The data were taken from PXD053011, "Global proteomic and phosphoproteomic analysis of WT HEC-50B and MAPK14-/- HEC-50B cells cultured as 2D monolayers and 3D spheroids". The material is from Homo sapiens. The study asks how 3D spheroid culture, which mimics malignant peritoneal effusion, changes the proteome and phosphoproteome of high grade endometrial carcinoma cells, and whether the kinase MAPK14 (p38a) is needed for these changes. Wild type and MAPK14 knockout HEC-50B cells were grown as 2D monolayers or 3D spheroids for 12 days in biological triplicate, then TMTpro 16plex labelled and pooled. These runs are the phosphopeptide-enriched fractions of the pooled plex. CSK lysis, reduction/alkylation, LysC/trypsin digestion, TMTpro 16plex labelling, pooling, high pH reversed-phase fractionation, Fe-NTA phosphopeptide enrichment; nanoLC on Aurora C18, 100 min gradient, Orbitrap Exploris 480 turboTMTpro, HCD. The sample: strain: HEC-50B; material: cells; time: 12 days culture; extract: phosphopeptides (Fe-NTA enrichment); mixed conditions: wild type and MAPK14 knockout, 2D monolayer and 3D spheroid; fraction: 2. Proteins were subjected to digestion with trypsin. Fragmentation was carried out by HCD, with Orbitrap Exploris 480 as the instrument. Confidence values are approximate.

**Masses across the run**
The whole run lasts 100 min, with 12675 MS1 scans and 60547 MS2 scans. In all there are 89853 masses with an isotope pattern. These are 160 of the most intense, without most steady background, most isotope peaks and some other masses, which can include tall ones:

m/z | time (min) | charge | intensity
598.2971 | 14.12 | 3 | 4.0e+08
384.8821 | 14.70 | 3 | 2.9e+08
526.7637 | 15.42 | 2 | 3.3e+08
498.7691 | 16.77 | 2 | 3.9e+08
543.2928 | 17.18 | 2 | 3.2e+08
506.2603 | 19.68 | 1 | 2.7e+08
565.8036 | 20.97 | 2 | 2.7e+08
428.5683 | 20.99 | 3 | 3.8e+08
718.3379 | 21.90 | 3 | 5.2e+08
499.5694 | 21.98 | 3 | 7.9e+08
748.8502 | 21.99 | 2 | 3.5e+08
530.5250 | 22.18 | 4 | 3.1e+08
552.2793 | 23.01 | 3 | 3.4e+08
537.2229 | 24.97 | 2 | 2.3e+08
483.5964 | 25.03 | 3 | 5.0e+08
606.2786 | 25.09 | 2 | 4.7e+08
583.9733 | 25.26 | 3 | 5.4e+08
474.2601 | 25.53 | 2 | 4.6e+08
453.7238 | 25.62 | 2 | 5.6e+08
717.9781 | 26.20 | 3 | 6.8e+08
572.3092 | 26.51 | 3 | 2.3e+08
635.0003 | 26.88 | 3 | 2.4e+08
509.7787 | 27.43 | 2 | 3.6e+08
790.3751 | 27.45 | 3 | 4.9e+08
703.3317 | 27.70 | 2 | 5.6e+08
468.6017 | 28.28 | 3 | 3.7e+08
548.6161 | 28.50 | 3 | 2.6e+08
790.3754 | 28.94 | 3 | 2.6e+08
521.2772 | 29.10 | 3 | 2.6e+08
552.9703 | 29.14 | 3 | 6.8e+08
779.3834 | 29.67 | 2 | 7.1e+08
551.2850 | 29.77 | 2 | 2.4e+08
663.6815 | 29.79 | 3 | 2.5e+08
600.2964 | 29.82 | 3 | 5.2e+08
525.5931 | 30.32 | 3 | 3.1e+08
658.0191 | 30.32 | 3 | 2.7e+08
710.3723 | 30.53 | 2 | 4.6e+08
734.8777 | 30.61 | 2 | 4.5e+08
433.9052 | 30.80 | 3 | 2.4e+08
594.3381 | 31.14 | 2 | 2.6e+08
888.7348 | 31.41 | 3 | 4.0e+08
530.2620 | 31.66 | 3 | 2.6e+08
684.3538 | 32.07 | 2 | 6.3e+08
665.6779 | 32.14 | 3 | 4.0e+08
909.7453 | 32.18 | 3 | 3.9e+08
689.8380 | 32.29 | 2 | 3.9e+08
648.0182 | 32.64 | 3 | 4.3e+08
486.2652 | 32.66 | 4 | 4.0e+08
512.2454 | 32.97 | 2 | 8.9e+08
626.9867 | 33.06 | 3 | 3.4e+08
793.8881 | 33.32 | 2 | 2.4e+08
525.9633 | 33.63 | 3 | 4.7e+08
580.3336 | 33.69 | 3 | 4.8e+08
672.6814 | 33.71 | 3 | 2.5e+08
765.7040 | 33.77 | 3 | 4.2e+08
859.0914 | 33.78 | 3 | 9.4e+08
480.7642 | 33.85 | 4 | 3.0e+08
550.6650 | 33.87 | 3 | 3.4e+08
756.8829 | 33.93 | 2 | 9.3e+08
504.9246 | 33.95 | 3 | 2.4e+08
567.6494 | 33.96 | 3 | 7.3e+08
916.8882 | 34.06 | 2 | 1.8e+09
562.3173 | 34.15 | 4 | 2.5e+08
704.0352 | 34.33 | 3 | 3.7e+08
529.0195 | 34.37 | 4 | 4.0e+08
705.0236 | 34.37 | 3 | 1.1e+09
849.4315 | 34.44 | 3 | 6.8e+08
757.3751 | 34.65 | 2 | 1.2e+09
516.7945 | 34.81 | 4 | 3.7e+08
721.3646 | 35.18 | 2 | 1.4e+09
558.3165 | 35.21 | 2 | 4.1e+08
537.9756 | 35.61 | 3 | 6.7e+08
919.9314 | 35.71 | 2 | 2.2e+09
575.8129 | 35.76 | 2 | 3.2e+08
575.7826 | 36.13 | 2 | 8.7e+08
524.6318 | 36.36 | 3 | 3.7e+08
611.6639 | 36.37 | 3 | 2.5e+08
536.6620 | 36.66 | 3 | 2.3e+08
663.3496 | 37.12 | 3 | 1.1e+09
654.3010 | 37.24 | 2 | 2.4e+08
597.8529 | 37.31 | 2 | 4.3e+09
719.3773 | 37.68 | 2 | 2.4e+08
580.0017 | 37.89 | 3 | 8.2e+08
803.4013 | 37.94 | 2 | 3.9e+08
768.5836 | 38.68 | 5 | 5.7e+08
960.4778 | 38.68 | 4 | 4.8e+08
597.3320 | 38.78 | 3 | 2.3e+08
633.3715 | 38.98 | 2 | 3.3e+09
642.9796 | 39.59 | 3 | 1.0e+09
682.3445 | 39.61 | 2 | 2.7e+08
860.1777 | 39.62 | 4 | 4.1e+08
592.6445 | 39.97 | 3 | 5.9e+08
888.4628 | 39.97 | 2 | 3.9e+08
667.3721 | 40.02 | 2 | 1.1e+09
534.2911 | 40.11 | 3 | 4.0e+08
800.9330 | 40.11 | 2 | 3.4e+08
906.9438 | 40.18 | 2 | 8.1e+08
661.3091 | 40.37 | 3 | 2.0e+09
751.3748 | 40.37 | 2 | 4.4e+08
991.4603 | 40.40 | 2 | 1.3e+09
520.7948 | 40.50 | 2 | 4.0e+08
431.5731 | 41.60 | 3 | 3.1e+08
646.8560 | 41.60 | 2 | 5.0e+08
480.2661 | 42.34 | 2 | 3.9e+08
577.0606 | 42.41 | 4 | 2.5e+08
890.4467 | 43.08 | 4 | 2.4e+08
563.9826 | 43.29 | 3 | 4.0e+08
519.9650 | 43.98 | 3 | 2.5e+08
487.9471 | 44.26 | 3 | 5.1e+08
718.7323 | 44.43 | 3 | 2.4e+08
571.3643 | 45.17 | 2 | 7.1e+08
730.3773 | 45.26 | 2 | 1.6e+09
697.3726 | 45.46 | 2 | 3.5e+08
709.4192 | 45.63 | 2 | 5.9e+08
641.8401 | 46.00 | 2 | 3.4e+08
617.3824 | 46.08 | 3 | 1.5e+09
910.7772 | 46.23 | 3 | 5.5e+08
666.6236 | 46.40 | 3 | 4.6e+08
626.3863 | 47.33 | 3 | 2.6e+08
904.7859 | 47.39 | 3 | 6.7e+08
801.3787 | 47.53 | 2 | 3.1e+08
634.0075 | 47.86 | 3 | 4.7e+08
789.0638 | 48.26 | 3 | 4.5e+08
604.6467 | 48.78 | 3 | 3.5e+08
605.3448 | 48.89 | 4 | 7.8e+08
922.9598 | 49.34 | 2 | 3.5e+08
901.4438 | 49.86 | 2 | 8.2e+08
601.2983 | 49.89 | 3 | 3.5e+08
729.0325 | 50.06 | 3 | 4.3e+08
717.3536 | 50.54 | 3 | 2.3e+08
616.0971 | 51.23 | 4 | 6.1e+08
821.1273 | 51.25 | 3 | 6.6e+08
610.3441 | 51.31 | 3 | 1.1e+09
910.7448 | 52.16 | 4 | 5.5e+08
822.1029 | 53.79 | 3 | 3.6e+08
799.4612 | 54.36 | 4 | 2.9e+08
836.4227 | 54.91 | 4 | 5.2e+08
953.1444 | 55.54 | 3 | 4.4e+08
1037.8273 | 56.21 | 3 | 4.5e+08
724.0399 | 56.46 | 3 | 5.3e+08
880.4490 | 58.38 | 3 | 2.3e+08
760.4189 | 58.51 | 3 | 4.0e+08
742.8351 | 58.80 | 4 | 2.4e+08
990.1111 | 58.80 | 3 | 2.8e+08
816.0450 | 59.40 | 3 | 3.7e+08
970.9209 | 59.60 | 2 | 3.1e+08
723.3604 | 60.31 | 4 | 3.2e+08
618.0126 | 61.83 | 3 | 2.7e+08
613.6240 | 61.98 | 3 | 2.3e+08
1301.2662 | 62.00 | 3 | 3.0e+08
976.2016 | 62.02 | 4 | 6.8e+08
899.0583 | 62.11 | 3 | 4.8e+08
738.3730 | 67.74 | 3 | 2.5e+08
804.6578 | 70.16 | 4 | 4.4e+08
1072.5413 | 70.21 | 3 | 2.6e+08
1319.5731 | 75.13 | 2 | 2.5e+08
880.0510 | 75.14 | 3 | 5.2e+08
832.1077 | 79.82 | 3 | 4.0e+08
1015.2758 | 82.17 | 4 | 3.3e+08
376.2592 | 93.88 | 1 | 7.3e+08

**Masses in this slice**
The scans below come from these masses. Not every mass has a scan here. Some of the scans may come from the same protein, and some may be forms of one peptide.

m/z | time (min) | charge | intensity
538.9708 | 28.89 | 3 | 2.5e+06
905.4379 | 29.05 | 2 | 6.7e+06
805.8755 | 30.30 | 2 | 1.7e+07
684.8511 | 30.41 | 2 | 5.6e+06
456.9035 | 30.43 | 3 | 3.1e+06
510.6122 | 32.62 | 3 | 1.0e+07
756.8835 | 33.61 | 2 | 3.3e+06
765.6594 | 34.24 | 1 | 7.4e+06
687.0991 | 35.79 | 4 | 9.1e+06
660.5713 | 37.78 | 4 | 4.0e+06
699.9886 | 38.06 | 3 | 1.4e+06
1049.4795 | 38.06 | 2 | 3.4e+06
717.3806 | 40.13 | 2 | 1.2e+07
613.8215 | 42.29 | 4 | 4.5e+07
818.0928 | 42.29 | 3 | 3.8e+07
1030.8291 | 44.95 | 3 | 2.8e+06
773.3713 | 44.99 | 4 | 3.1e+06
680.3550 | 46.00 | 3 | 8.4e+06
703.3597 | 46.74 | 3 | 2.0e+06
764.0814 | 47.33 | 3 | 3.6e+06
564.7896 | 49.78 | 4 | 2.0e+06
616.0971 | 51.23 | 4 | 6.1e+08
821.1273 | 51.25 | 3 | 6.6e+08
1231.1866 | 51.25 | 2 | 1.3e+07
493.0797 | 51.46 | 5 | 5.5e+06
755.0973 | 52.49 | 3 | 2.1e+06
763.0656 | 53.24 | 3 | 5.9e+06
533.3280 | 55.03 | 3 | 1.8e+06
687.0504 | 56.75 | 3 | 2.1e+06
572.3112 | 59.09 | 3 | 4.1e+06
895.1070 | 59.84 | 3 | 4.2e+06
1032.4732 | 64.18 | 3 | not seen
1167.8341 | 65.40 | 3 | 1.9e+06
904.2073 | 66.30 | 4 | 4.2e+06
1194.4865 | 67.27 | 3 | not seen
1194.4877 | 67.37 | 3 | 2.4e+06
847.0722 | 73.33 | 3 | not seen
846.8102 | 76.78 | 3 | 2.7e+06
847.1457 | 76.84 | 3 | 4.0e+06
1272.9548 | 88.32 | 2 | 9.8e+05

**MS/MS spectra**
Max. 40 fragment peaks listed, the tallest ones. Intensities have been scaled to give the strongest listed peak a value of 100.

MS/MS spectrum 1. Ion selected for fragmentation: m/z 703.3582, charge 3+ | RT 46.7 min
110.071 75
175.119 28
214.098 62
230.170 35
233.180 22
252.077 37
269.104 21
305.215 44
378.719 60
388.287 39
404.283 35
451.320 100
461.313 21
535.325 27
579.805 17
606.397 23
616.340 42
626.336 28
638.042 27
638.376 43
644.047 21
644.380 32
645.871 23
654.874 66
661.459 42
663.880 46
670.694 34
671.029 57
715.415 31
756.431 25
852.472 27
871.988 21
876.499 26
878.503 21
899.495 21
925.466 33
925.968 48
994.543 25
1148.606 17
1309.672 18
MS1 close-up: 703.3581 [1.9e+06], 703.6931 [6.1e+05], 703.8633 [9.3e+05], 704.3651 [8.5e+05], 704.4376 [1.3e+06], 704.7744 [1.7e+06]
Marked peaks:
305.215 whole tag
378.719 b(4)-H3PO4 2+
451.320 y(1)
461.313 b(1)
661.459 y(3)
670.694 precursor-H3PO4 3+
671.029 precursor-H3PO4 3+ 13C
756.431 b(4)-H3PO4
Putative peptide: [TMTpro]-RPES[Phospho]PSEIS[Phospho]PIK[TMTpro]
Certainty: highly likely
Alternative assignments: n/a
Protein: Wings apart-like protein homolog (WAPL, Q7Z5K2)

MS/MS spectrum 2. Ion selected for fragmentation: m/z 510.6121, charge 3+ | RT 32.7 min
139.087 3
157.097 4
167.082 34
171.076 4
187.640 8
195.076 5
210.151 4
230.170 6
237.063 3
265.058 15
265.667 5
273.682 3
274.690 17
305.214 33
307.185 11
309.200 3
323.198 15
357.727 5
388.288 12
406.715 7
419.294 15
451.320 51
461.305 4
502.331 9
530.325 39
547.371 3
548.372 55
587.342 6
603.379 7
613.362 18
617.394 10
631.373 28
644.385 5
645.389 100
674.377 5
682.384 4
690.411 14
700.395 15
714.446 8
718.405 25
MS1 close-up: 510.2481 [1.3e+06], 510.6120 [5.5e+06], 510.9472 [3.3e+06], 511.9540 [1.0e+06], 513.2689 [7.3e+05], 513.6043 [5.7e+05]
Marked peaks:
237.063 int. PS[Phospho]-CO
265.058 int. PS[Phospho]
274.690 y(2) 2+
305.214 whole tag
309.200 y(3)-H3PO4 2+
357.727 y(4)-H3PO4 2+
406.715 y(4) 2+
451.320 y(1)
502.331 a(2)
530.325 b(2)
548.372 y(2)
603.379 a(3)
613.362 b(3)-H2O
617.394 y(3)-H3PO4
631.373 b(3)
690.411 a(4)
700.395 b(4)-H2O
714.446 y(4)-H3PO4
718.405 b(4)
Putative peptide: [TMTpro]-PQTSPS[Phospho]PK[TMTpro]
Certainty: almost certain
Alternative assignments: n/a
Protein: Adenylyl cyclase-associated protein 1 (CAP1, Q01518)

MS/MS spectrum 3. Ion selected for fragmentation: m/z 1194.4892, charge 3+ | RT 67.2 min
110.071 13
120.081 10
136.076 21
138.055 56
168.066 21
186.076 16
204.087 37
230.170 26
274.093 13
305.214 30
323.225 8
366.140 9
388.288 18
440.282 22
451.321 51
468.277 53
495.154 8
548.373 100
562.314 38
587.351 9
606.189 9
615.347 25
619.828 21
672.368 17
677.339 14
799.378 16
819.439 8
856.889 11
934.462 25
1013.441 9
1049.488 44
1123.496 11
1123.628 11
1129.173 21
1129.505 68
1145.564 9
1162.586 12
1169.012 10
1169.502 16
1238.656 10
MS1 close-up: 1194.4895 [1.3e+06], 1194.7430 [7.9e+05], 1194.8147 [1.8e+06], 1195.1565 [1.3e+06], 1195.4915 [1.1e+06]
Marked peaks:
120.081 immonium F
136.076 immonium Y
305.214 whole tag
440.282 a(1)
451.321 y(1)
468.277 b(1)
562.314 y(6) 2+
587.351 a(2)
615.347 b(2)
619.828 y(7) 2+
672.368 b(3)
677.339 y(8) 2+
799.378 y(10) 2+
819.439 b(4)
856.889 y(11) 2+
934.462 b(5)
1013.441 y(14)-H3PO4 2+
1049.488 b(6)
1123.628 y(6)
1162.586 b(7)
1238.656 y(7)
Putative peptide: [TMTpro]-YFGFDDLS[Phospho]ES[Phospho]EDDEDDDC[Carbamidomethyl]QVERK[TMTpro]
Certainty: almost certain
Alternative assignments: n/a
Protein: Wings apart-like protein homolog (WAPL, Q7Z5K2)

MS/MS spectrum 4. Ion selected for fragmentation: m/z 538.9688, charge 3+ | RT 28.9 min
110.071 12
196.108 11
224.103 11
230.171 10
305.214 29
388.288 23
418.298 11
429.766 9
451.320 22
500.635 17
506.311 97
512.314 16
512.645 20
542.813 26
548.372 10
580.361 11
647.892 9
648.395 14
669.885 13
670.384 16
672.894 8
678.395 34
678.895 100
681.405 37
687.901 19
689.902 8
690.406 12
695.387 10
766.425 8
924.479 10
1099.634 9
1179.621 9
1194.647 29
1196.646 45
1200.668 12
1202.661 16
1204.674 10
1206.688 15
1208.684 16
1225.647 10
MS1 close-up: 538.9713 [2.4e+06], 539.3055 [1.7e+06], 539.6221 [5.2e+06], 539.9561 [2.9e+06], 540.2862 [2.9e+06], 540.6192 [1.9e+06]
Marked peaks: none
Putative peptide: not identified

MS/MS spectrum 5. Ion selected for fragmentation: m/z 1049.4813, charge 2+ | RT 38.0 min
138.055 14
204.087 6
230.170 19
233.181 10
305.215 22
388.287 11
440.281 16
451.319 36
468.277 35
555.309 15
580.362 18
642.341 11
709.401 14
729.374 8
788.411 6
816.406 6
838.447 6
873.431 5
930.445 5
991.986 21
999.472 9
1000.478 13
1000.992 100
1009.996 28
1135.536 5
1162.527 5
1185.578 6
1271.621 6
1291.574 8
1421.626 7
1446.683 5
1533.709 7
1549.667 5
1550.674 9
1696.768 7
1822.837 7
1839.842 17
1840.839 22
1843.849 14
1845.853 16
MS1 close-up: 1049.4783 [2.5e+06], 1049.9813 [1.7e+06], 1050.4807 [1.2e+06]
Marked peaks:
305.215 whole tag
440.281 a(1)
451.319 y(1)
468.277 b(1)
555.309 b(2)
580.362 y(2)
642.341 b(3)
709.401 y(3)
729.374 b(4)
788.411 a(5)
816.406 b(5)
838.447 y(4)
873.431 b(6)
930.445 b(7)
999.472 b(8)-H3PO4
1162.527 b(9)-H3PO4
1291.574 b(10)-H3PO4
1549.667 b(12)-H3PO4
1550.674 b(12)-H3PO4 13C
Putative peptide: [TMTpro]-YSSSSGGS[Phospho]YEEEK[TMTpro]
Certainty: almost certain
Alternative assignments: n/a
Protein: Protein furry homolog-like (FRYL, O94915)

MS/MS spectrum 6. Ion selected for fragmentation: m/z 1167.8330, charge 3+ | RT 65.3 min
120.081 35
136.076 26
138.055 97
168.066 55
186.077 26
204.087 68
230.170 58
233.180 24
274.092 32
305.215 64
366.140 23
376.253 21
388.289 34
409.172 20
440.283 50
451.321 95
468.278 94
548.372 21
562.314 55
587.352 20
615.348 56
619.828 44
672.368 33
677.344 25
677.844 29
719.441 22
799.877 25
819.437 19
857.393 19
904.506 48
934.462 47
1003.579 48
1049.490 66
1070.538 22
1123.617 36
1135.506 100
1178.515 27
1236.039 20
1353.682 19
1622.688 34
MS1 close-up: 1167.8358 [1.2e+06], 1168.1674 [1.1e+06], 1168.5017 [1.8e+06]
Relative to scan 3, this peptide measures about 79.97 Da lighter. Recurring here: that scan's b(4), b(5), b(6), y(1), y(6), y(6) 2+, y(7) 2+ and y(8) 2+.
Marked peaks:
120.081 immonium F
136.076 immonium Y
305.215 whole tag
440.283 a(1)
451.321 y(1)
468.278 b(1)
562.314 y(6) 2+
587.352 a(2)
615.348 b(2)
619.828 y(7) 2+
672.368 b(3)
677.344 y(8) 2+
677.844 y(8) 2+ 13C
719.441 y(3)-NH3
819.437 b(4)
934.462 b(5)
1049.490 b(6)
1123.617 y(6)
1353.682 y(8)
Putative peptide: [TMTpro]-YFGFDDLS[Phospho]ESEDDEDDDC[Carbamidomethyl]QVERK[TMTpro]
Certainty: about even
Alternative assignments: [TMTpro]-YFGFDDLSES[Phospho]EDDEDDDC[Carbamidomethyl]QVERK[TMTpro] (less likely)
Positional isomers that this scan does not fully resolve.
Protein: Wings apart-like protein homolog (WAPL, Q7Z5K2)

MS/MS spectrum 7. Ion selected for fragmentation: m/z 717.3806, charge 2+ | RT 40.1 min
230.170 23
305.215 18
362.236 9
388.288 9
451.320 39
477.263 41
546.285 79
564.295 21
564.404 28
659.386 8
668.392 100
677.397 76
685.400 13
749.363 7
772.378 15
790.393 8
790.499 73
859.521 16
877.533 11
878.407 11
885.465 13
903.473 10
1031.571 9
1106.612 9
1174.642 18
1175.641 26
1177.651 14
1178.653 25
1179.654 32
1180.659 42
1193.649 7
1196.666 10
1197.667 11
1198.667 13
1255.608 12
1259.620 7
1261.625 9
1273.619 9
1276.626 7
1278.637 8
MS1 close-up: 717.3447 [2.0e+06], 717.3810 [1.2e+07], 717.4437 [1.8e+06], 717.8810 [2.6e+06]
Marked peaks:
305.215 whole tag
362.236 b(1)
451.320 y(1)
477.263 b(2)
546.285 b(3)-H3PO4
564.404 y(2)
668.392 precursor-H3PO4 2+
772.378 b(5)-H3PO4
790.499 y(4)
859.521 y(5)-H3PO4
885.465 b(6)-H3PO4
Putative peptide: [TMTpro]-GDS[Phospho]PELK[TMTpro]
Certainty: highly likely
Alternative assignments: n/a

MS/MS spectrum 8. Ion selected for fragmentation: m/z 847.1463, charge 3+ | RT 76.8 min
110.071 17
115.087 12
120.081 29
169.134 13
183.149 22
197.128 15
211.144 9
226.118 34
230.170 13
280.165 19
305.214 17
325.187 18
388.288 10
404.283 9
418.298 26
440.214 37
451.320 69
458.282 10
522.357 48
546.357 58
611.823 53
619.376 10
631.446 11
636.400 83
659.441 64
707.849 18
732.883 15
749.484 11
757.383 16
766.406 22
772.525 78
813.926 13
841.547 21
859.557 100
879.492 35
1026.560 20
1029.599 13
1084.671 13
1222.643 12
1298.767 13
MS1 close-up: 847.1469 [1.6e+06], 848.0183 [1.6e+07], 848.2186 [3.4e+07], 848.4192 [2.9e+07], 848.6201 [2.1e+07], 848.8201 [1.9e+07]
Marked peaks:
183.149 int. PI-CO
211.144 int. PI
226.118 int. PQ
305.214 whole tag
325.187 int. PQV
418.298 b(1)
440.214 int. PQVD
451.320 y(1)
458.282 y(6)-H3PO4 2+
522.357 y(2)
546.357 b(2)
611.823 y(8)-H2O 2+
619.376 y(3)-NH3
631.446 a(3)
636.400 y(3)
659.441 b(3)
749.484 y(4)
772.525 b(4)
841.547 b(5)-H2O
859.557 b(5)
1029.599 y(7)-H3PO4
1084.671 b(7)
1222.643 y(8)-H2O
1298.767 b(9)
Putative peptide: [TMTpro]-LQLLSPQVDINS[Phospho]PINAK[TMTpro] with an M+1 precursor
Certainty: almost certain
Alternative assignments: n/a
Protein: Protein furry homolog-like (FRYL, O94915)

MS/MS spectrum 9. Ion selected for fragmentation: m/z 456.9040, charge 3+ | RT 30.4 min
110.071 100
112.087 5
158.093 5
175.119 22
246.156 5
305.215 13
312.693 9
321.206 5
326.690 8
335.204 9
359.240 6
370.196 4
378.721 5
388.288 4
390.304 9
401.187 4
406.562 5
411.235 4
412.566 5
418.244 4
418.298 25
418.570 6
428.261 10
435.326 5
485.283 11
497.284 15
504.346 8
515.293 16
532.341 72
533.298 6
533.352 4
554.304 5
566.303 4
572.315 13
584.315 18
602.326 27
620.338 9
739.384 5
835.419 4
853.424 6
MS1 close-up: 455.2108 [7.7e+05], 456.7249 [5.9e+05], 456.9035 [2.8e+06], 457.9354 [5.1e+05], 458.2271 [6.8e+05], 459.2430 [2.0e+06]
Marked peaks:
110.071 immonium H
112.087 immonium R-NH3
158.093 y(1)-NH3
175.119 y(1)
246.156 y(2)
305.215 whole tag
326.690 b(3)-NH3 2+
335.204 b(3) 2+
359.240 y(3)
370.196 y(7)-H3PO4 2+
378.721 b(4) 2+
390.304 a(1)
418.298 b(1)
428.261 y(4)-H3PO4
504.346 a(2)
515.293 y(5)-H3PO4
532.341 b(2)
602.326 y(6)-H3PO4
739.384 y(7)-H3PO4
853.424 y(8)-H3PO4
Putative peptide: [TMTpro]-INHSSS[Phospho]LAR
Certainty: highly likely
Alternative assignments: [TMTpro]-INHSS[Phospho]SLAR (less likely)
Positional isomers that this scan does not fully resolve.
Protein: Protein furry homolog-like (FRYL, O94915)

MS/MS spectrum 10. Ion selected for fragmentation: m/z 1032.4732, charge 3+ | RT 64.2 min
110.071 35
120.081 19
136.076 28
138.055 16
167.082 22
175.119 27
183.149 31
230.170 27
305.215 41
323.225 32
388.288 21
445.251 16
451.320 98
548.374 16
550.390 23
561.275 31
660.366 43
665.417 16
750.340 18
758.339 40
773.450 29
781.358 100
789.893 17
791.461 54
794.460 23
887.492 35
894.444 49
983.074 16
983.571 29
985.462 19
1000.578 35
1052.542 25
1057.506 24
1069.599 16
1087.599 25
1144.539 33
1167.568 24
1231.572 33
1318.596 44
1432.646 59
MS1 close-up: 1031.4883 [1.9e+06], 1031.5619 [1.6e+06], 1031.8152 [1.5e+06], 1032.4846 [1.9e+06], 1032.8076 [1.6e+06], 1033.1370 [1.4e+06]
Marked peaks:
136.076 immonium Y
175.119 y(1)
305.215 whole tag
561.275 y(5)
660.366 b(4)-H3PO4
758.339 b(4)
773.450 b(5)-H3PO4
781.358 y(7)
887.492 b(6)-H3PO4
894.444 y(8)
985.462 b(6)
1000.578 b(7)-H3PO4
1057.506 y(9)
1087.599 b(8)-H3PO4
1144.539 y(10)
1167.568 b(8)-H2O
1231.572 y(11)
1318.596 y(12)
1432.646 y(13)
Putative peptide: [TMTpro]-S[Phospho]TGQLNLSTS[Phospho]PINSSSYLGYNSNAR
Certainty: about even
Alternative assignments: [TMTpro]-ST[Phospho]GQLNLSTS[Phospho]PINSSSYLGYNSNAR (less likely)
Positional isomers that this scan does not fully resolve.
Protein: Protein furry homolog-like (FRYL, O94915)

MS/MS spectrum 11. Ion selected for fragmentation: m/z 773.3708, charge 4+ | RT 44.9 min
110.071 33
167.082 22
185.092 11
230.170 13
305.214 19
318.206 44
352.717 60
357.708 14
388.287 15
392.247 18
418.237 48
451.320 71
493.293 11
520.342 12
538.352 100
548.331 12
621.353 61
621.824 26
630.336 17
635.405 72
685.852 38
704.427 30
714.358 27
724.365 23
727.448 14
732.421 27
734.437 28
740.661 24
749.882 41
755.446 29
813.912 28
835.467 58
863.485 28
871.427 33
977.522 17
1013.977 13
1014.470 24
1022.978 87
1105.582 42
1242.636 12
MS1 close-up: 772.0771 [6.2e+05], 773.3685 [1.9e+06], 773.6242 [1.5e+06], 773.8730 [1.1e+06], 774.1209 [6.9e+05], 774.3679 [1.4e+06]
Marked peaks:
110.071 immonium H
167.082 int. PS-H2O
185.092 int. PS
305.214 whole tag
318.206 y(3) 2+
352.717 y(4)-H3PO4 2+
392.247 b(1)
418.237 y(5)-H3PO4 2+
451.320 y(1)
493.293 b(2)
520.342 y(2)-H2O
538.352 y(2)
621.353 b(3)
621.824 b(8) 2+
635.405 y(3)
685.852 b(9) 2+
704.427 y(4)-H3PO4
714.358 b(10) 2+
734.437 b(4)
749.882 b(11) 2+
813.912 b(12) 2+
835.467 y(5)-H3PO4
863.485 b(5)
871.427 b(13) 2+
977.522 b(6)
1013.977 b(16)-H2O 2+
1014.470 b(16)-NH3 2+
1022.978 b(16) 2+
1105.582 b(7)
1242.636 b(8)
Putative peptide: [TMTpro]-STQIENQHQGAQDTSDLMS[Phospho]PSK[TMTpro]
Certainty: almost certain
Alternative assignments: n/a
Protein: Integrator complex subunit 10 (INTS10, Q9NVR2)

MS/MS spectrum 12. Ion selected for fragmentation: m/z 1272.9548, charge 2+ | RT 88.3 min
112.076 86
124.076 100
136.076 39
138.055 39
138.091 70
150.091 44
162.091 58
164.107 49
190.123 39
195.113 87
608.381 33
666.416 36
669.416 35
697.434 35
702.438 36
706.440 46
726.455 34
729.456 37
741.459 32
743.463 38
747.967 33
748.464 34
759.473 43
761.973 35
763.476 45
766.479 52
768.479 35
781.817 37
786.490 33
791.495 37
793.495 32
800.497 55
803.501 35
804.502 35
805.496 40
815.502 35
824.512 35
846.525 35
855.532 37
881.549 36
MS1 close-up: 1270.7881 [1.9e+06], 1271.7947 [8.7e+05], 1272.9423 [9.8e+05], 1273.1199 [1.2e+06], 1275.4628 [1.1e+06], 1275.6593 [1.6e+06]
Marked peaks: none
Putative peptide: no confident match

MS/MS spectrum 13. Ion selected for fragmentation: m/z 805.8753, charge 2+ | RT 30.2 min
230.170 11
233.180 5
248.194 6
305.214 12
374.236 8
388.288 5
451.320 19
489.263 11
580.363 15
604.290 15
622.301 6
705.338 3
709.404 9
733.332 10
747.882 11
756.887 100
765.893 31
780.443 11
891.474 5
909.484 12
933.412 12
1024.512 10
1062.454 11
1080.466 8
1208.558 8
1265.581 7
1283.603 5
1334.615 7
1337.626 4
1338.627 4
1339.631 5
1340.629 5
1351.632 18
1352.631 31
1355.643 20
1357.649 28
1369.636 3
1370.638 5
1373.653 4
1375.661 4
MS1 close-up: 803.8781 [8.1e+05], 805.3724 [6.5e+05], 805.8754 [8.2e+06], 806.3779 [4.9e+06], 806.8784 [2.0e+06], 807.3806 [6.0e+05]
Marked peaks: none
Putative peptide: no reliable match

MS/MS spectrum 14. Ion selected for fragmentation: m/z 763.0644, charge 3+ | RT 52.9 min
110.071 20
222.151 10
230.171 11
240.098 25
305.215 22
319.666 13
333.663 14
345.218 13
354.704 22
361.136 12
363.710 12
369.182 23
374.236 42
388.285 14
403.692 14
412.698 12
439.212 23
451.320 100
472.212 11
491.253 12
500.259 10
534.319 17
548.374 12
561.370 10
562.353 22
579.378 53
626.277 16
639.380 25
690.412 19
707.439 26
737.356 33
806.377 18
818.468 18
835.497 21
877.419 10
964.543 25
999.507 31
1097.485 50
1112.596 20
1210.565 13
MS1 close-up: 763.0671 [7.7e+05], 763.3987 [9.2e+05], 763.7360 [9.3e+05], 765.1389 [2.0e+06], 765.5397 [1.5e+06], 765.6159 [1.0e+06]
Marked peaks:
305.215 whole tag
361.136 int. SASD
451.320 y(1)
472.212 b(1)
561.370 y(2)-H2O
562.353 y(2)-NH3
579.378 y(2)
639.380 b(4)-H3PO4
690.412 y(3)-NH3
707.439 y(3)
737.356 b(4)
806.377 b(5)-H2O
818.468 y(4)-NH3
835.497 y(4)
877.419 b(6)-H2O
964.543 y(5)
999.507 b(8)-H3PO4
1097.485 b(8)
1112.596 b(9)-H3PO4
1210.565 b(9)
Putative peptide: [TMTpro]-S[Phospho]PPASASDLIEQQQK[TMTpro]
Certainty: almost certain
Alternative assignments: n/a
Protein: Striatin-interacting protein 1 (STRIP1, Q5VSL9)

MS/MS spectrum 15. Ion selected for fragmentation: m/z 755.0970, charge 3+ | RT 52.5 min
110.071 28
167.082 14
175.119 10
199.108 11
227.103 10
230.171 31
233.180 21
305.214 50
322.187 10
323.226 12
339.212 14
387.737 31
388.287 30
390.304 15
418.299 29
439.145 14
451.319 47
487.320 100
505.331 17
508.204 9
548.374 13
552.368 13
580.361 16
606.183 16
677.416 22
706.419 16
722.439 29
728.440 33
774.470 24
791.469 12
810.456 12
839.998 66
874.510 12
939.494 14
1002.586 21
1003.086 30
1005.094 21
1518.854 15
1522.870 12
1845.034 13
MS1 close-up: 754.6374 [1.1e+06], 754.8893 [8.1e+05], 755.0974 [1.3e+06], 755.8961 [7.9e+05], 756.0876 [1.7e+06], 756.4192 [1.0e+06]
Marked peaks:
305.214 whole tag
390.304 a(1)
418.299 b(1)
451.319 y(1)
487.320 b(2)-H3PO4
552.368 y(2)
722.439 precursor-H3PO4 3+
791.469 y(8) 2+
810.456 y(4)
839.998 y(9) 2+
874.510 y(10)-H3PO4 2+
939.494 y(5)
Putative peptide: [TMTpro]-IS[Phospho]PPIK[TMTpro]EEETK[TMTpro]
Certainty: almost certain
Alternative assignments: n/a
Protein: Zinc finger CCCH domain-containing protein 14 (ZC3H14, Q6PJT7)

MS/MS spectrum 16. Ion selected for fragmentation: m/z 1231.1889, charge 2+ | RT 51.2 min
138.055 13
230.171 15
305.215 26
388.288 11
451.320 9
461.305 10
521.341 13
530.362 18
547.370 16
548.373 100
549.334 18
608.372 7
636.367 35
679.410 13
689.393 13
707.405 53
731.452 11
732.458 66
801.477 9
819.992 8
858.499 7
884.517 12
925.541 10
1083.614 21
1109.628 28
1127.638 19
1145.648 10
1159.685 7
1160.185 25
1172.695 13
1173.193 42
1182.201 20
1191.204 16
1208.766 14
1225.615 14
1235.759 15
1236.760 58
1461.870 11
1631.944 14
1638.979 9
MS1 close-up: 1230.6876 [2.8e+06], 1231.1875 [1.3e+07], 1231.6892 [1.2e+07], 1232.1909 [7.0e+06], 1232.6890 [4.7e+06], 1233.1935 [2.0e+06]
Compared with scan 2, this peptide measures about 931.55 Da heavier. Recurring here: that scan's y(1) and y(2). Moved by the same mass: scan 2's b(2) to 1461.870 (b(8) here).
Marked peaks:
305.215 whole tag
451.320 y(1)
521.341 a(2)
530.362 y(2)-H2O
548.373 y(2)
549.334 b(2)
608.372 a(3)
636.367 b(3)
679.410 a(4)
689.393 b(4)-H2O
707.405 b(4)
732.458 y(4)
801.477 y(5)-H3PO4
1127.638 y(8)-H3PO4
1182.201 precursor-H3PO4 2+
1208.766 a(6)
1225.615 y(8)
1236.760 b(6)
1461.870 b(8)
1631.944 b(10)-H3PO4
Putative peptide: [TMTpro]-PFSAPK[TMTpro]PQTS[Phospho]PSPK[TMTpro]
Certainty: almost certain
Alternative assignments: n/a
Protein: Adenylyl cyclase-associated protein 1 (CAP1, Q01518)

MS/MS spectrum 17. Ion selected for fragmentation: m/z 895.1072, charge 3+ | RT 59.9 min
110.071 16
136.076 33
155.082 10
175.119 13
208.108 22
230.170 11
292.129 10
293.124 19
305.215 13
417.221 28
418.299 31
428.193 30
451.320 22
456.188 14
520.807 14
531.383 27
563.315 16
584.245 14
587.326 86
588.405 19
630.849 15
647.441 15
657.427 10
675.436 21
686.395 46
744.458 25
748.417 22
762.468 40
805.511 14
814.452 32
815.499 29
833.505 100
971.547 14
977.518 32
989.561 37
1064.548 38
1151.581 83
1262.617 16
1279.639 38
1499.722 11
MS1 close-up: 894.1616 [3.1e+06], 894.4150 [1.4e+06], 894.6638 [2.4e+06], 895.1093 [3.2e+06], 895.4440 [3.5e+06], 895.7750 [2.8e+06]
Marked peaks:
136.076 immonium Y
155.082 int. PG
175.119 y(1)
292.129 int. YQ
305.215 whole tag
417.221 y(3)
418.299 b(1)
531.383 b(2)
587.326 y(5)
588.405 b(3)
647.441 a(4)
657.427 b(4)-H2O
675.436 b(4)
686.395 y(6)
744.458 b(5)-H2O
762.468 b(5)
805.511 a(6)
814.452 y(7)
815.499 b(6)-H2O
833.505 b(6)
977.518 y(8)
989.561 b(8)-H3PO4
1064.548 y(9)
1151.581 y(10)
1262.617 y(11)-NH3
1279.639 y(11)
1499.722 y(13)
Putative peptide: [TMTpro]-LLGSSASS[Phospho]PGYQSSYQVGINQR
Certainty: more likely than not
Alternative assignments: [TMTpro]-LLGSSAS[Phospho]SPGYQSSYQVGINQR (less likely)
Positional isomers that this scan does not fully resolve.
Protein: CTTNBP2 N-terminal-like protein (CTTNBP2NL, Q9P2B4)

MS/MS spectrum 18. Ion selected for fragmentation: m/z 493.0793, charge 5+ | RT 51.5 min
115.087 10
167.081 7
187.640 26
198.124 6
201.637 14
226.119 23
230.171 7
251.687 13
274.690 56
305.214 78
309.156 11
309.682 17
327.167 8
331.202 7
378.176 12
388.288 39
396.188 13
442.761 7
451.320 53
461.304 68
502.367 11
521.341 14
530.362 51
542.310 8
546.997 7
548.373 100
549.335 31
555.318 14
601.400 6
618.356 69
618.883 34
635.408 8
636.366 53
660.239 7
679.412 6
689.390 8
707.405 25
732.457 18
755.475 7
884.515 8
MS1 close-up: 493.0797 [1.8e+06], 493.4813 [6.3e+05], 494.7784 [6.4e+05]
Same neutral mass as scan 16, in a different charge state and at about the same time. Shared peaks include that scan's b(2), b(3), b(4), y(1), y(2) and y(4).
Marked peaks:
198.124 int. PQ-CO
226.119 int. PQ
274.690 y(2) 2+
305.214 whole tag
309.156 int. PQT-H2O
327.167 int. PQT
451.320 y(1)
521.341 a(2)
530.362 y(2)-H2O
548.373 y(2)
549.335 b(2)
601.400 int. APK[TMTpro]
618.356 b(3)-H2O
618.883 b(6) 2+
635.408 y(3)
636.366 b(3)
679.412 a(4)
689.390 b(4)-H2O
707.405 b(4)
732.457 y(4)
755.475 int. PK[TMTpro]PQ
Putative peptide: [TMTpro]-PFSAPK[TMTpro]PQTS[Phospho]PSPK[TMTpro]
Certainty: highly likely
Alternative assignments: [TMTpro]-PFSAPK[TMTpro]PQT[Phospho]SPSPK[TMTpro] (less likely)
Positional isomers that this scan does not fully resolve.
Protein: Adenylyl cyclase-associated protein 1 (CAP1, Q01518)

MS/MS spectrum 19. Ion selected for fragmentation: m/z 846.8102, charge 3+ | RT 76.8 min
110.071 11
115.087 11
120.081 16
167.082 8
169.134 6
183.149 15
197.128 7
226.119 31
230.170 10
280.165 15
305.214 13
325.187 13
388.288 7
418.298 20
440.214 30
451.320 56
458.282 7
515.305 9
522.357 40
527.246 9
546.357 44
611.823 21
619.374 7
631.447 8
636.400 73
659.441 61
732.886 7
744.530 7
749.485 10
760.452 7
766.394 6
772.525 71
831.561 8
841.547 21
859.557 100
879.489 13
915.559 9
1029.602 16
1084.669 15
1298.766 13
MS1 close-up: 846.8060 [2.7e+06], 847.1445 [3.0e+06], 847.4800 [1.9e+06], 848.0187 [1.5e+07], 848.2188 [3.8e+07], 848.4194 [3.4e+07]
Marked peaks:
226.119 int. PQ
305.214 whole tag
325.187 int. PQV
418.298 b(1)
440.214 int. PQVD
451.320 y(1)
458.282 y(6)-H3PO4 2+
515.305 y(7)-H3PO4 2+
522.357 y(2)
546.357 b(2)
619.374 y(3)-NH3
631.447 a(3)
636.400 y(3)
659.441 b(3)
744.530 a(4)
749.485 y(4)
772.525 b(4)
831.561 a(5)
841.547 b(5)-H2O
859.557 b(5)
915.559 y(6)-H3PO4
1029.602 y(7)-H3PO4
1084.669 b(7)
1298.766 b(9)
Putative peptide: [TMTpro]-LQLLSPQVDINS[Phospho]PINAK[TMTpro]
Certainty: almost certain
Alternative assignments: n/a
Protein: Protein furry homolog-like (FRYL, O94915)

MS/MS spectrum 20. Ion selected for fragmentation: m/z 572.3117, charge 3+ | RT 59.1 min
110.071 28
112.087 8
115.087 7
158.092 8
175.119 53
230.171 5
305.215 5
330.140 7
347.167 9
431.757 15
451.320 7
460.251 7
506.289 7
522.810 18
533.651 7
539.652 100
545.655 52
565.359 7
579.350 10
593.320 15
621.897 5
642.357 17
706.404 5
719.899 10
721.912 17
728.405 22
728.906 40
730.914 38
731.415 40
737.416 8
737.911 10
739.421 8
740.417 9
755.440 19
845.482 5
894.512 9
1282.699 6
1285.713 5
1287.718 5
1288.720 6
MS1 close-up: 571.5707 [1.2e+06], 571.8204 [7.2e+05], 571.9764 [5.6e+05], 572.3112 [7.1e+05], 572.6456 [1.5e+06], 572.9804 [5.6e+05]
Marked peaks:
112.087 immonium R-NH3
158.092 y(1)-NH3
175.119 y(1)
305.215 whole tag
330.140 y(3)-NH3
347.167 y(3)
431.757 b(5) 2+
460.251 y(4)
506.289 b(2)
522.810 b(7)-H3PO4 2+
539.652 precursor-H3PO4 3+
579.350 b(8)-H3PO4 2+
593.320 b(3)
642.357 y(6)-H3PO4
706.404 b(4)
721.912 b(11)-H3PO4 2+
755.440 y(7)-H3PO4
845.482 b(5)-NH3
Putative peptide: [TMTpro]-SNSLRLS[Phospho]LIGDR
Certainty: almost certain
Alternative assignments: n/a
Protein: Protein furry homolog-like (FRYL, O94915)

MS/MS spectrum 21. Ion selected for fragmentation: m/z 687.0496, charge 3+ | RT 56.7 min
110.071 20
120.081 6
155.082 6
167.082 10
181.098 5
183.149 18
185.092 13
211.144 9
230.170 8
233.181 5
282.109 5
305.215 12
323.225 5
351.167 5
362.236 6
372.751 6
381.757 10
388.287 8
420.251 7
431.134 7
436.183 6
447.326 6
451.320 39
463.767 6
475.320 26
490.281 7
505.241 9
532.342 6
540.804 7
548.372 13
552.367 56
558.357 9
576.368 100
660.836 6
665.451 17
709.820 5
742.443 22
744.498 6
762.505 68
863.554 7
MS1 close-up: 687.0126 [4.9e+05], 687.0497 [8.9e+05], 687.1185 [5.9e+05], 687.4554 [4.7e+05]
Marked peaks:
167.082 int. PS-H2O
183.149 int. PL-CO
185.092 int. PS
211.144 int. PL
305.215 whole tag
362.236 b(1)
372.751 y(4)-H2O 2+
381.757 y(4) 2+
447.326 a(2)
451.320 y(1)
475.320 b(2)
548.372 a(3)
552.367 y(2)
558.357 b(3)-H2O
576.368 b(3)
665.451 y(3)
742.443 b(5)-H3PO4
744.498 y(4)-H2O
762.505 y(4)
863.554 y(5)
Putative peptide: [TMTpro]-GLTPS[Phospho]PSATTPLTK[TMTpro]
Certainty: almost certain
Alternative assignments: n/a
Protein: CTTNBP2 N-terminal-like protein (CTTNBP2NL, Q9P2B4)

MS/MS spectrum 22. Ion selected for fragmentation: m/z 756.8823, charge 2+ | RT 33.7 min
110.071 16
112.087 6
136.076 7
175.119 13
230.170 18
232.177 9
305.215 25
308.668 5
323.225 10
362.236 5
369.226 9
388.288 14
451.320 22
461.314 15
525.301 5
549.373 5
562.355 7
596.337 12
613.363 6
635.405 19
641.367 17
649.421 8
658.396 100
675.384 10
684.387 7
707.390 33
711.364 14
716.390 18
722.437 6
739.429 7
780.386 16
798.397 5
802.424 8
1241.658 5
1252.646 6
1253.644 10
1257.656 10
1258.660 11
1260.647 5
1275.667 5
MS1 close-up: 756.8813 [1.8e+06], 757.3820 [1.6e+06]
Marked peaks:
136.076 immonium Y
305.215 whole tag
362.236 b(1)
451.320 y(1)
525.301 b(2)
596.337 b(3)
635.405 y(3)
711.364 b(4)
780.386 b(5)-H3PO4
Putative peptide: [TMTpro]-GYADS[Phospho]PSK[TMTpro]
Certainty: highly likely
Alternative assignments: n/a
Protein: Adenylyl cyclase-associated protein 1 (CAP1, Q01518)

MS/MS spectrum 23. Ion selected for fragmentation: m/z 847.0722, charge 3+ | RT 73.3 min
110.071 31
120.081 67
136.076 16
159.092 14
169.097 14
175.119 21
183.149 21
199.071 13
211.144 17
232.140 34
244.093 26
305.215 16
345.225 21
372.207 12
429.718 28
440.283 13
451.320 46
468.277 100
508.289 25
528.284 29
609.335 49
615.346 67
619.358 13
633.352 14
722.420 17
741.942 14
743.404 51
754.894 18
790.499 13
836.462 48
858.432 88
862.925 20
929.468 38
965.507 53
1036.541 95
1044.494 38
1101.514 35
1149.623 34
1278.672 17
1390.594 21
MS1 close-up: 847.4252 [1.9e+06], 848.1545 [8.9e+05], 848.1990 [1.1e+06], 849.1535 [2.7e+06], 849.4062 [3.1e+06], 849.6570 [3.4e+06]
Marked peaks:
120.081 immonium F
136.076 immonium Y
175.119 y(1)
232.140 y(2)
244.093 int. QD
305.215 whole tag
345.225 y(3)
440.283 a(1)
468.277 b(1)
508.289 y(4)
609.335 y(5)
615.346 b(2)
722.420 y(6)
743.404 b(3)
836.462 y(7)
858.432 b(4)
929.468 b(5)
965.507 y(8)
1036.541 y(9)
1044.494 b(6)
1101.514 b(7)
1149.623 y(10)
1278.672 y(11)
1390.594 b(9)
Putative peptide: [TMTpro]-YFQDADGC[Carbamidomethyl]ELAENITYLGR
Certainty: almost certain
Alternative assignments: n/a
Protein: CWF19-like protein 1 (CWF19L1, Q69YN2)

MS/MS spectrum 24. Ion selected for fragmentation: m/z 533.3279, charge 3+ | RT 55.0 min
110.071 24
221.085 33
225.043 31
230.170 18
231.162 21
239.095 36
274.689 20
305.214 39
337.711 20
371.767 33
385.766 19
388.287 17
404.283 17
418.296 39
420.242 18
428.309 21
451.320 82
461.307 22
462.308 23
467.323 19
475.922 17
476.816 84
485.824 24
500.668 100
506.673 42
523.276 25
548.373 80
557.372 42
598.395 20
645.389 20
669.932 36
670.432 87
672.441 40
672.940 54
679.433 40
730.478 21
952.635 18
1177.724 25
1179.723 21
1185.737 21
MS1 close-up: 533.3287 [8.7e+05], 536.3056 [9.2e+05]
Marked peaks:
231.162 b(1) 2+
274.689 y(2) 2+
305.214 whole tag
385.766 b(4) 2+
451.320 y(1)
461.307 b(1)
476.816 b(6)-H3PO4 2+
500.668 precursor-H3PO4 3+
548.373 y(2)
557.372 b(2)-NH3
730.478 y(4)-H3PO4
952.635 b(6)-H3PO4
Putative peptide: [TMTpro]-RIPVLS[Phospho]PK[TMTpro]
Certainty: almost certain
Alternative assignments: n/a
Protein: Zinc finger CCCH domain-containing protein 14 (ZC3H14, Q6PJT7)

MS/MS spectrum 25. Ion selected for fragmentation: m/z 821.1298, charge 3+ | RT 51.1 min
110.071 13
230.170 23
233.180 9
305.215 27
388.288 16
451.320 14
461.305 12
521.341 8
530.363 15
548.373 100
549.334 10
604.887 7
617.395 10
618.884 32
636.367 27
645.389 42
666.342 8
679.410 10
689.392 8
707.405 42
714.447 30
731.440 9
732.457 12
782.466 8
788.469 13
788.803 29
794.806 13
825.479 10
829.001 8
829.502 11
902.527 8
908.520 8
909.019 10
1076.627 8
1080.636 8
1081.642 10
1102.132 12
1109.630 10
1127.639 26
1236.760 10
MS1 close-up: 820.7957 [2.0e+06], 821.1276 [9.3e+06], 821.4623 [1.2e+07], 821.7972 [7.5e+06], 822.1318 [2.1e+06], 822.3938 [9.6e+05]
The same neutral mass as scan 16, in a different charge state and at about the same time. A modification may sit on another residue here, which would move the fragments between the two sites. Shared peaks include scan 16's b(2), b(3), b(4), b(6), y(1) and y(2).
Marked peaks:
305.215 whole tag
451.320 y(1)
521.341 a(2)
530.363 y(2)-H2O
548.373 y(2)
549.334 b(2)
617.395 y(3)-H3PO4
618.884 b(6) 2+
636.367 b(3)
679.410 a(4)
689.392 b(4)-H2O
707.405 b(4)
714.447 y(4)-H3PO4
731.440 b(8) 2+
788.469 precursor-H3PO4 3+
788.803 precursor-H3PO4 3+ 13C
825.479 b(10) 2+
829.001 y(10)-H3PO4 2+
829.502 y(10)-H3PO4 2+ 13C
902.527 y(6)-H3PO4
908.520 b(12)-H3PO4 2+
909.019 b(12)-H3PO4 2+ 13C
1127.639 y(8)-H3PO4
1236.760 b(6)
Putative peptide: [TMTpro]-PFSAPK[TMTpro]PQTSPS[Phospho]PK[TMTpro]
Certainty: highly likely
Alternative assignments: n/a
Protein: Adenylyl cyclase-associated protein 1 (CAP1, Q01518)

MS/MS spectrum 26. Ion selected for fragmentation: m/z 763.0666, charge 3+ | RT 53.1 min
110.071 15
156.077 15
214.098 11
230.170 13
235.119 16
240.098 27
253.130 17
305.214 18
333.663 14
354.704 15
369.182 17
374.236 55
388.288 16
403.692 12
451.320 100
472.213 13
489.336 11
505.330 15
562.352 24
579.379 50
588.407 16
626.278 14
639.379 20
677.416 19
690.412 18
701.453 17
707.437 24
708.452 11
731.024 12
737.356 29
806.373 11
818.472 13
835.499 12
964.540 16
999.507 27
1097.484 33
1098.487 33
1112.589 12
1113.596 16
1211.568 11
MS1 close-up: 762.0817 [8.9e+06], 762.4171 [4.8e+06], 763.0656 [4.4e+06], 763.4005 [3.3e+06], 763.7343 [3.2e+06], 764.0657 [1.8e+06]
The same precursor as scan 14 and at about the same time. Shared peaks include that scan's b(1), b(4), b(8), y(1), y(2), y(3), y(4) and y(5).
Marked peaks:
305.214 whole tag
451.320 y(1)
472.213 b(1)
562.352 y(2)-NH3
579.379 y(2)
639.379 b(4)-H3PO4
690.412 y(3)-NH3
707.437 y(3)
737.356 b(4)
806.373 b(5)-H2O
818.472 y(4)-NH3
835.499 y(4)
964.540 y(5)
999.507 b(8)-H3PO4
1097.484 b(8)
1098.487 b(8) 13C
1112.589 b(9)-H3PO4
1113.596 b(9)-H3PO4 13C
Putative peptide: [TMTpro]-S[Phospho]PPASASDLIEQQQK[TMTpro]
Certainty: almost certain
Alternative assignments: n/a
Protein: Striatin-interacting protein 1 (STRIP1, Q5VSL9)

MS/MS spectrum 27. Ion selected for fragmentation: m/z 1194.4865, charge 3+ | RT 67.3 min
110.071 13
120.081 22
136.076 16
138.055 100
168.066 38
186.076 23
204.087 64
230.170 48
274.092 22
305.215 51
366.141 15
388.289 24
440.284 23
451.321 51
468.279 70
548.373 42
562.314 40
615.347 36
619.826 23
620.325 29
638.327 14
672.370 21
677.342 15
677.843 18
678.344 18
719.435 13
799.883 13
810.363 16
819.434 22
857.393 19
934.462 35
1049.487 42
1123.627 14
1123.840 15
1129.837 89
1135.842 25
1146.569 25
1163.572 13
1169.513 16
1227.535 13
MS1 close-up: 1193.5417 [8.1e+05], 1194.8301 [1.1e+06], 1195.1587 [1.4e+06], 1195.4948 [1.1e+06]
Same precursor as scan 3 and at about the same time. Recurring here: that scan's b(4), b(5), b(6), y(1), y(6), y(6) 2+, y(7) 2+ and y(8) 2+.
Marked peaks:
120.081 immonium F
136.076 immonium Y
305.215 whole tag
440.284 a(1)
451.321 y(1)
468.279 b(1)
562.314 y(6) 2+
615.347 b(2)
619.826 y(7) 2+
620.325 y(7) 2+ 13C
672.370 b(3)
677.342 y(8) 2+
677.843 y(8) 2+ 13C
678.344 y(8) 2+ 13C2
719.435 y(3)-NH3
819.434 b(4)
934.462 b(5)
1049.487 b(6)
1123.627 y(6)
Putative peptide: [TMTpro]-YFGFDDLS[Phospho]ES[Phospho]EDDEDDDC[Carbamidomethyl]QVERK[TMTpro]
Certainty: highly likely
Alternative assignments: n/a
Protein: Wings apart-like protein homolog (WAPL, Q7Z5K2)

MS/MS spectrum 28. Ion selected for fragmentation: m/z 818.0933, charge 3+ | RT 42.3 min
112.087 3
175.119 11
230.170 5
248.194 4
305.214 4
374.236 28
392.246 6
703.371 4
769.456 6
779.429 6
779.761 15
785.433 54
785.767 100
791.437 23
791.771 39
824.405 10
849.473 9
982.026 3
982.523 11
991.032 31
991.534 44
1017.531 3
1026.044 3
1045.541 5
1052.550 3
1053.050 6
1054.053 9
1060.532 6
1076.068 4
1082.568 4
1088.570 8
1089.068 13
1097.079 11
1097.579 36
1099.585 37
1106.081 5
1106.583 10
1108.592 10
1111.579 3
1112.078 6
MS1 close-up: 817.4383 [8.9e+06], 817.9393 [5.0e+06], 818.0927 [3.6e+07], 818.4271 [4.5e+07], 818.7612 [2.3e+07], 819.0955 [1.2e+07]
Marked peaks:
112.087 immonium R-NH3
175.119 y(1)
305.214 whole tag
785.433 precursor-H3PO4 3+
785.767 precursor-H3PO4 3+ 13C
824.405 y(8)
849.473 y(13) 2+
982.026 y(16)-H2O 2+
982.523 y(16)-NH3 2+
991.032 y(16) 2+
991.534 y(16) 2+ 13C
1060.532 y(10)-NH3
Putative peptide: [TMTpro]-S[Phospho]PGETSK[TMTpro]PRPFAGGGYR
Certainty: highly likely
Alternative assignments: n/a
Protein: NSFL1 cofactor p47 (NSFL1C, Q9UNZ2)

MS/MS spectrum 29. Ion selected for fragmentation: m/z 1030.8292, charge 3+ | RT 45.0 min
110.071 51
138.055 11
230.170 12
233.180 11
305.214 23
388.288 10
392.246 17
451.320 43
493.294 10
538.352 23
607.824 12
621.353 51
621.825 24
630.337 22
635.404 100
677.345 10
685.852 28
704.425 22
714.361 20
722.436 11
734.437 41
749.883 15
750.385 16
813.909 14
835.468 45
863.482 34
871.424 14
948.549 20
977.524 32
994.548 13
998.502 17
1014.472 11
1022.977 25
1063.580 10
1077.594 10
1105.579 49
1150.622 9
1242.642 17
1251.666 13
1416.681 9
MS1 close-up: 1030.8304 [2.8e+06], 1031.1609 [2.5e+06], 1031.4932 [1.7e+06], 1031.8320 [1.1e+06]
Same neutral mass as scan 11, in a different charge state and at about the same time. The peaks in common include scan 11's b(10) 2+, b(11) 2+, b(12) 2+, b(13) 2+, b(16) 2+, y(1), y(2) and y(3).
Marked peaks:
110.071 immonium H
305.214 whole tag
392.246 b(1)
451.320 y(1)
493.294 b(2)
538.352 y(2)
621.353 b(3)
621.825 b(8) 2+
635.404 y(3)
677.345 b(9)-NH3 2+
685.852 b(9) 2+
704.425 y(4)-H3PO4
714.361 b(10) 2+
734.437 b(4)
749.883 b(11) 2+
750.385 b(11) 2+ 13C
813.909 b(12) 2+
835.468 y(5)-H3PO4
863.482 b(5)
871.424 b(13) 2+
948.549 y(6)-H3PO4
977.524 b(6)
1014.472 b(16)-NH3 2+
1022.977 b(16) 2+
1063.580 y(7)-H3PO4
1105.579 b(7)
1242.642 b(8)
1251.666 y(9)-H3PO4
Putative peptide: [TMTpro]-STQIENQHQGAQDTSDLMS[Phospho]PSK[TMTpro]
Certainty: almost certain
Alternative assignments: n/a
Protein: Integrator complex subunit 10 (INTS10, Q9NVR2)

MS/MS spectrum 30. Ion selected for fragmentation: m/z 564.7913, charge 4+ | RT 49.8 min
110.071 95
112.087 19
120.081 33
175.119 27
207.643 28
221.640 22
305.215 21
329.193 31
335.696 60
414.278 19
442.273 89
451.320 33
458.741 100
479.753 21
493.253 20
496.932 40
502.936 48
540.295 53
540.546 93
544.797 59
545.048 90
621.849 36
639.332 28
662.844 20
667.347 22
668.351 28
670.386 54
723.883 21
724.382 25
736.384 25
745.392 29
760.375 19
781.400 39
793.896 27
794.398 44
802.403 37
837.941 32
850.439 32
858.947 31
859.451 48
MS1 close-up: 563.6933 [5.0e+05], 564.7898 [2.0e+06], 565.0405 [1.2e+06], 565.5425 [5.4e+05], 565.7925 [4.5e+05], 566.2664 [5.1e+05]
Marked peaks:
110.071 immonium H
112.087 immonium R-NH3
120.081 immonium F
175.119 y(1)
221.640 b(1) 2+
305.215 whole tag
329.193 y(3)
335.696 b(3) 2+
414.278 a(1)
442.273 b(1)
458.741 y(9) 2+
493.253 y(10)-H3PO4 2+
540.295 precursor-H3PO4 4+
540.546 precursor-H3PO4 4+ 13C
621.849 b(8)-H3PO4 2+
639.332 y(7)-NH3
670.386 b(3)
802.403 y(8)-NH3
858.947 y(16)-H3PO4 2+
859.451 y(16)-H3PO4 2+ 13C
Putative peptide: [TMTpro]-HIDFSLRS[Phospho]PYGGGRPGR
Certainty: highly likely
Alternative assignments: n/a
Protein: Small ribosomal subunit protein uS4 (RPS9, P46781)

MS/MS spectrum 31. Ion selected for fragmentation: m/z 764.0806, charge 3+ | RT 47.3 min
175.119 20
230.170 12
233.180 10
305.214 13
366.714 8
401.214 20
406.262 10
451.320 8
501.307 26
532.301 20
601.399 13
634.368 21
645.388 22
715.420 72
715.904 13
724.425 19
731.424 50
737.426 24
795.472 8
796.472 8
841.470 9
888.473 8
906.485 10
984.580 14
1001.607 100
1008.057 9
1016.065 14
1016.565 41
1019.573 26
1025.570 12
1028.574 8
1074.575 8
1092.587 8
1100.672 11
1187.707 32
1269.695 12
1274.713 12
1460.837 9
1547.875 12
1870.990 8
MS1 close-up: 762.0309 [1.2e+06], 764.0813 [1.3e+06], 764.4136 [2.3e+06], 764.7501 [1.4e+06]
Marked peaks:
175.119 y(1)
305.214 whole tag
401.214 y(3)
406.262 b(1)
501.307 y(6) 2+
532.301 b(3)-H3PO4
601.399 int. PAK[TMTpro]
645.388 b(4)-H3PO4
731.424 precursor-H3PO4 3+
906.485 b(7)-H3PO4
984.580 y(6)-NH3
1001.607 y(6)
1092.587 b(9)-H3PO4
1100.672 y(7)
1187.707 y(8)
1460.837 y(11)
1547.875 y(12)
Putative peptide: [TMTpro]-TGS[Phospho]ISSSVSVPAK[TMTpro]PER
Certainty: highly likely
Alternative assignments: n/a
Protein: Zinc finger CCCH domain-containing protein 14 (ZC3H14, Q6PJT7)

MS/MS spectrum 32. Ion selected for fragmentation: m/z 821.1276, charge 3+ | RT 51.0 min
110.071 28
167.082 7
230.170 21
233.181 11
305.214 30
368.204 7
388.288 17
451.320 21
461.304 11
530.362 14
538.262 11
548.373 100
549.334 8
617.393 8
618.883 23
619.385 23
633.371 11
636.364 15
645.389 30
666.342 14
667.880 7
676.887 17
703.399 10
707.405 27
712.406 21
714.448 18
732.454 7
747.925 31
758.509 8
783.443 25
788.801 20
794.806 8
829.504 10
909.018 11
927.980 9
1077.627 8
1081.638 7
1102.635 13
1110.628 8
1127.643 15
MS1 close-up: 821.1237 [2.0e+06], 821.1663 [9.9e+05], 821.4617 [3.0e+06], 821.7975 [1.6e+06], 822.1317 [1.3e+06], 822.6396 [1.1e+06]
The same neutral mass as scan 18, in a different charge state and at about the same time. A modification may sit on another residue here, which would move the fragments between the two sites. The peaks in common include scan 18's b(2), b(3), b(4), b(6) 2+, y(1) and y(2).
Marked peaks:
305.214 whole tag
451.320 y(1)
530.362 y(2)-H2O
548.373 y(2)
549.334 b(2)
617.393 y(3)-H3PO4
618.883 b(6) 2+
619.385 b(6) 2+ 13C
636.364 b(3)
707.405 b(4)
714.448 y(4)-H3PO4
1127.643 y(8)-H3PO4
Putative peptide: [TMTpro]-PFSAPK[TMTpro]PQTSPS[Phospho]PK[TMTpro]
Certainty: more likely than not
Alternative assignments: [TMTpro]-PFSAPK[TMTpro]PQTS[Phospho]PSPK[TMTpro] (less likely)
Positional isomers that this scan does not fully resolve.
Protein: Adenylyl cyclase-associated protein 1 (CAP1, Q01518)

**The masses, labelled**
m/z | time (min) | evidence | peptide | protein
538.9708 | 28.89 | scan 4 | unknown | -
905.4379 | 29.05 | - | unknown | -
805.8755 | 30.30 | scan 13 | unknown | -
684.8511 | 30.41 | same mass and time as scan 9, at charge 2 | [TMTpro]-INHSSS[Phospho]LAR (site uncertain) | FRYL
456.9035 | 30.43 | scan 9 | [TMTpro]-INHSSS[Phospho]LAR (site uncertain) | FRYL
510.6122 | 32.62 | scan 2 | [TMTpro]-PQTSPS[Phospho]PK[TMTpro] | CAP1
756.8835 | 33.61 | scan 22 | [TMTpro]-GYADS[Phospho]PSK[TMTpro] | CAP1
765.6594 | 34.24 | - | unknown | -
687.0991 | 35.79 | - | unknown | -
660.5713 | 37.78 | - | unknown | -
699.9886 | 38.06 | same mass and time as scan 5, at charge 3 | [TMTpro]-YSSSSGGS[Phospho]YEEEK[TMTpro] | FRYL
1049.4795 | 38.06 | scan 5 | [TMTpro]-YSSSSGGS[Phospho]YEEEK[TMTpro] | FRYL
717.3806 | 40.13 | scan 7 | [TMTpro]-GDS[Phospho]PELK[TMTpro] | -
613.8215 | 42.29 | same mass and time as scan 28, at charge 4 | [TMTpro]-S[Phospho]PGETSK[TMTpro]PRPFAGGGYR | NSFL1C
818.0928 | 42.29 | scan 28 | [TMTpro]-S[Phospho]PGETSK[TMTpro]PRPFAGGGYR | NSFL1C
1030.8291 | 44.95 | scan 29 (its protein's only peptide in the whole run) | [TMTpro]-STQIENQHQGAQDTSDLMS[Phospho]PSK[TMTpro] | INTS10 (rests on one peptide)
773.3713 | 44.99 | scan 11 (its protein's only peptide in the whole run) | [TMTpro]-STQIENQHQGAQDTSDLMS[Phospho]PSK[TMTpro] | INTS10 (rests on one peptide)
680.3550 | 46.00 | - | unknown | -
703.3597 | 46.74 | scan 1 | [TMTpro]-RPES[Phospho]PSEIS[Phospho]PIK[TMTpro] | WAPL
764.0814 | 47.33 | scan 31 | [TMTpro]-TGS[Phospho]ISSSVSVPAK[TMTpro]PER | ZC3H14
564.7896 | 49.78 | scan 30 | [TMTpro]-HIDFSLRS[Phospho]PYGGGRPGR | RPS9
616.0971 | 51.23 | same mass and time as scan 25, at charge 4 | [TMTpro]-PFSAPK[TMTpro]PQTSPS[Phospho]PK[TMTpro] | CAP1
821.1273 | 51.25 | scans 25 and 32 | [TMTpro]-PFSAPK[TMTpro]PQTSPS[Phospho]PK[TMTpro] | CAP1
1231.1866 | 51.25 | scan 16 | [TMTpro]-PFSAPK[TMTpro]PQTS[Phospho]PSPK[TMTpro] | CAP1
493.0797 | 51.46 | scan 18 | [TMTpro]-PFSAPK[TMTpro]PQTS[Phospho]PSPK[TMTpro] (site uncertain) | CAP1
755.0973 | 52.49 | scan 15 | [TMTpro]-IS[Phospho]PPIK[TMTpro]EEETK[TMTpro] | ZC3H14
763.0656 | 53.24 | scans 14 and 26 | [TMTpro]-S[Phospho]PPASASDLIEQQQK[TMTpro] | STRIP1
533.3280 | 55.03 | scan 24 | [TMTpro]-RIPVLS[Phospho]PK[TMTpro] | ZC3H14
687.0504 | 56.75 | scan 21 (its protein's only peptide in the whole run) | [TMTpro]-GLTPS[Phospho]PSATTPLTK[TMTpro] | CTTNBP2NL (rests on one peptide)
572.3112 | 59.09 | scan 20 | [TMTpro]-SNSLRLS[Phospho]LIGDR | FRYL
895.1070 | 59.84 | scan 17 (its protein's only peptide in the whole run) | [TMTpro]-LLGSSASS[Phospho]PGYQSSYQVGINQR (site uncertain) | CTTNBP2NL (rests on one peptide)
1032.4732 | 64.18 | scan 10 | [TMTpro]-S[Phospho]TGQLNLSTS[Phospho]PINSSSYLGYNSNAR (site uncertain) | FRYL
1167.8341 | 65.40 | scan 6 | [TMTpro]-YFGFDDLS[Phospho]ESEDDEDDDC[Carbamidomethyl]QVERK[TMTpro] (site uncertain) | WAPL
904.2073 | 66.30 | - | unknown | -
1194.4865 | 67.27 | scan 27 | [TMTpro]-YFGFDDLS[Phospho]ES[Phospho]EDDEDDDC[Carbamidomethyl]QVERK[TMTpro] | WAPL
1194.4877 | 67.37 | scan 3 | [TMTpro]-YFGFDDLS[Phospho]ES[Phospho]EDDEDDDC[Carbamidomethyl]QVERK[TMTpro] | WAPL
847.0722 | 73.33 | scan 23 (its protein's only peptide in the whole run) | [TMTpro]-YFQDADGC[Carbamidomethyl]ELAENITYLGR | CWF19L1 (rests on one peptide)
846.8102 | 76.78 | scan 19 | [TMTpro]-LQLLSPQVDINS[Phospho]PINAK[TMTpro] | FRYL
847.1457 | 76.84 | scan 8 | [TMTpro]-LQLLSPQVDINS[Phospho]PINAK[TMTpro] with an M+1 precursor | FRYL
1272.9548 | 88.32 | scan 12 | unknown | -

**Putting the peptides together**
- Scans 1, 3, 6 and 27: 2 peptides of Wings apart-like protein homolog (WAPL, Q7Z5K2). These scans cover residues 218-229 and 452-474 of its 1190 residues.
- Scans 2, 16, 18, 22, 25 and 32: 3 peptides of Adenylyl cyclase-associated protein 1 (CAP1, Q01518). These scans cover residues 30-37 and 299-312 of its 475 residues.
- Scans 5, 8, 9, 10, 19 and 20: 5 peptides of Protein furry homolog-like (FRYL, O94915). These scans cover residues 833-849, 1532-1544, 1914-1950 and 1967-1975 of its 3013 residues.
- Scans 15, 24 and 31: 3 peptides of Zinc finger CCCH domain-containing protein 14 (ZC3H14, Q6PJT7). These scans cover residues 325-340, 408-418 and 660-667 of its 736 residues.
- Scans 17 and 21: 2 peptides of CTTNBP2 N-terminal-like protein (CTTNBP2NL, Q9P2B4). These scans cover residues 437-458 and 588-601 of its 639 residues.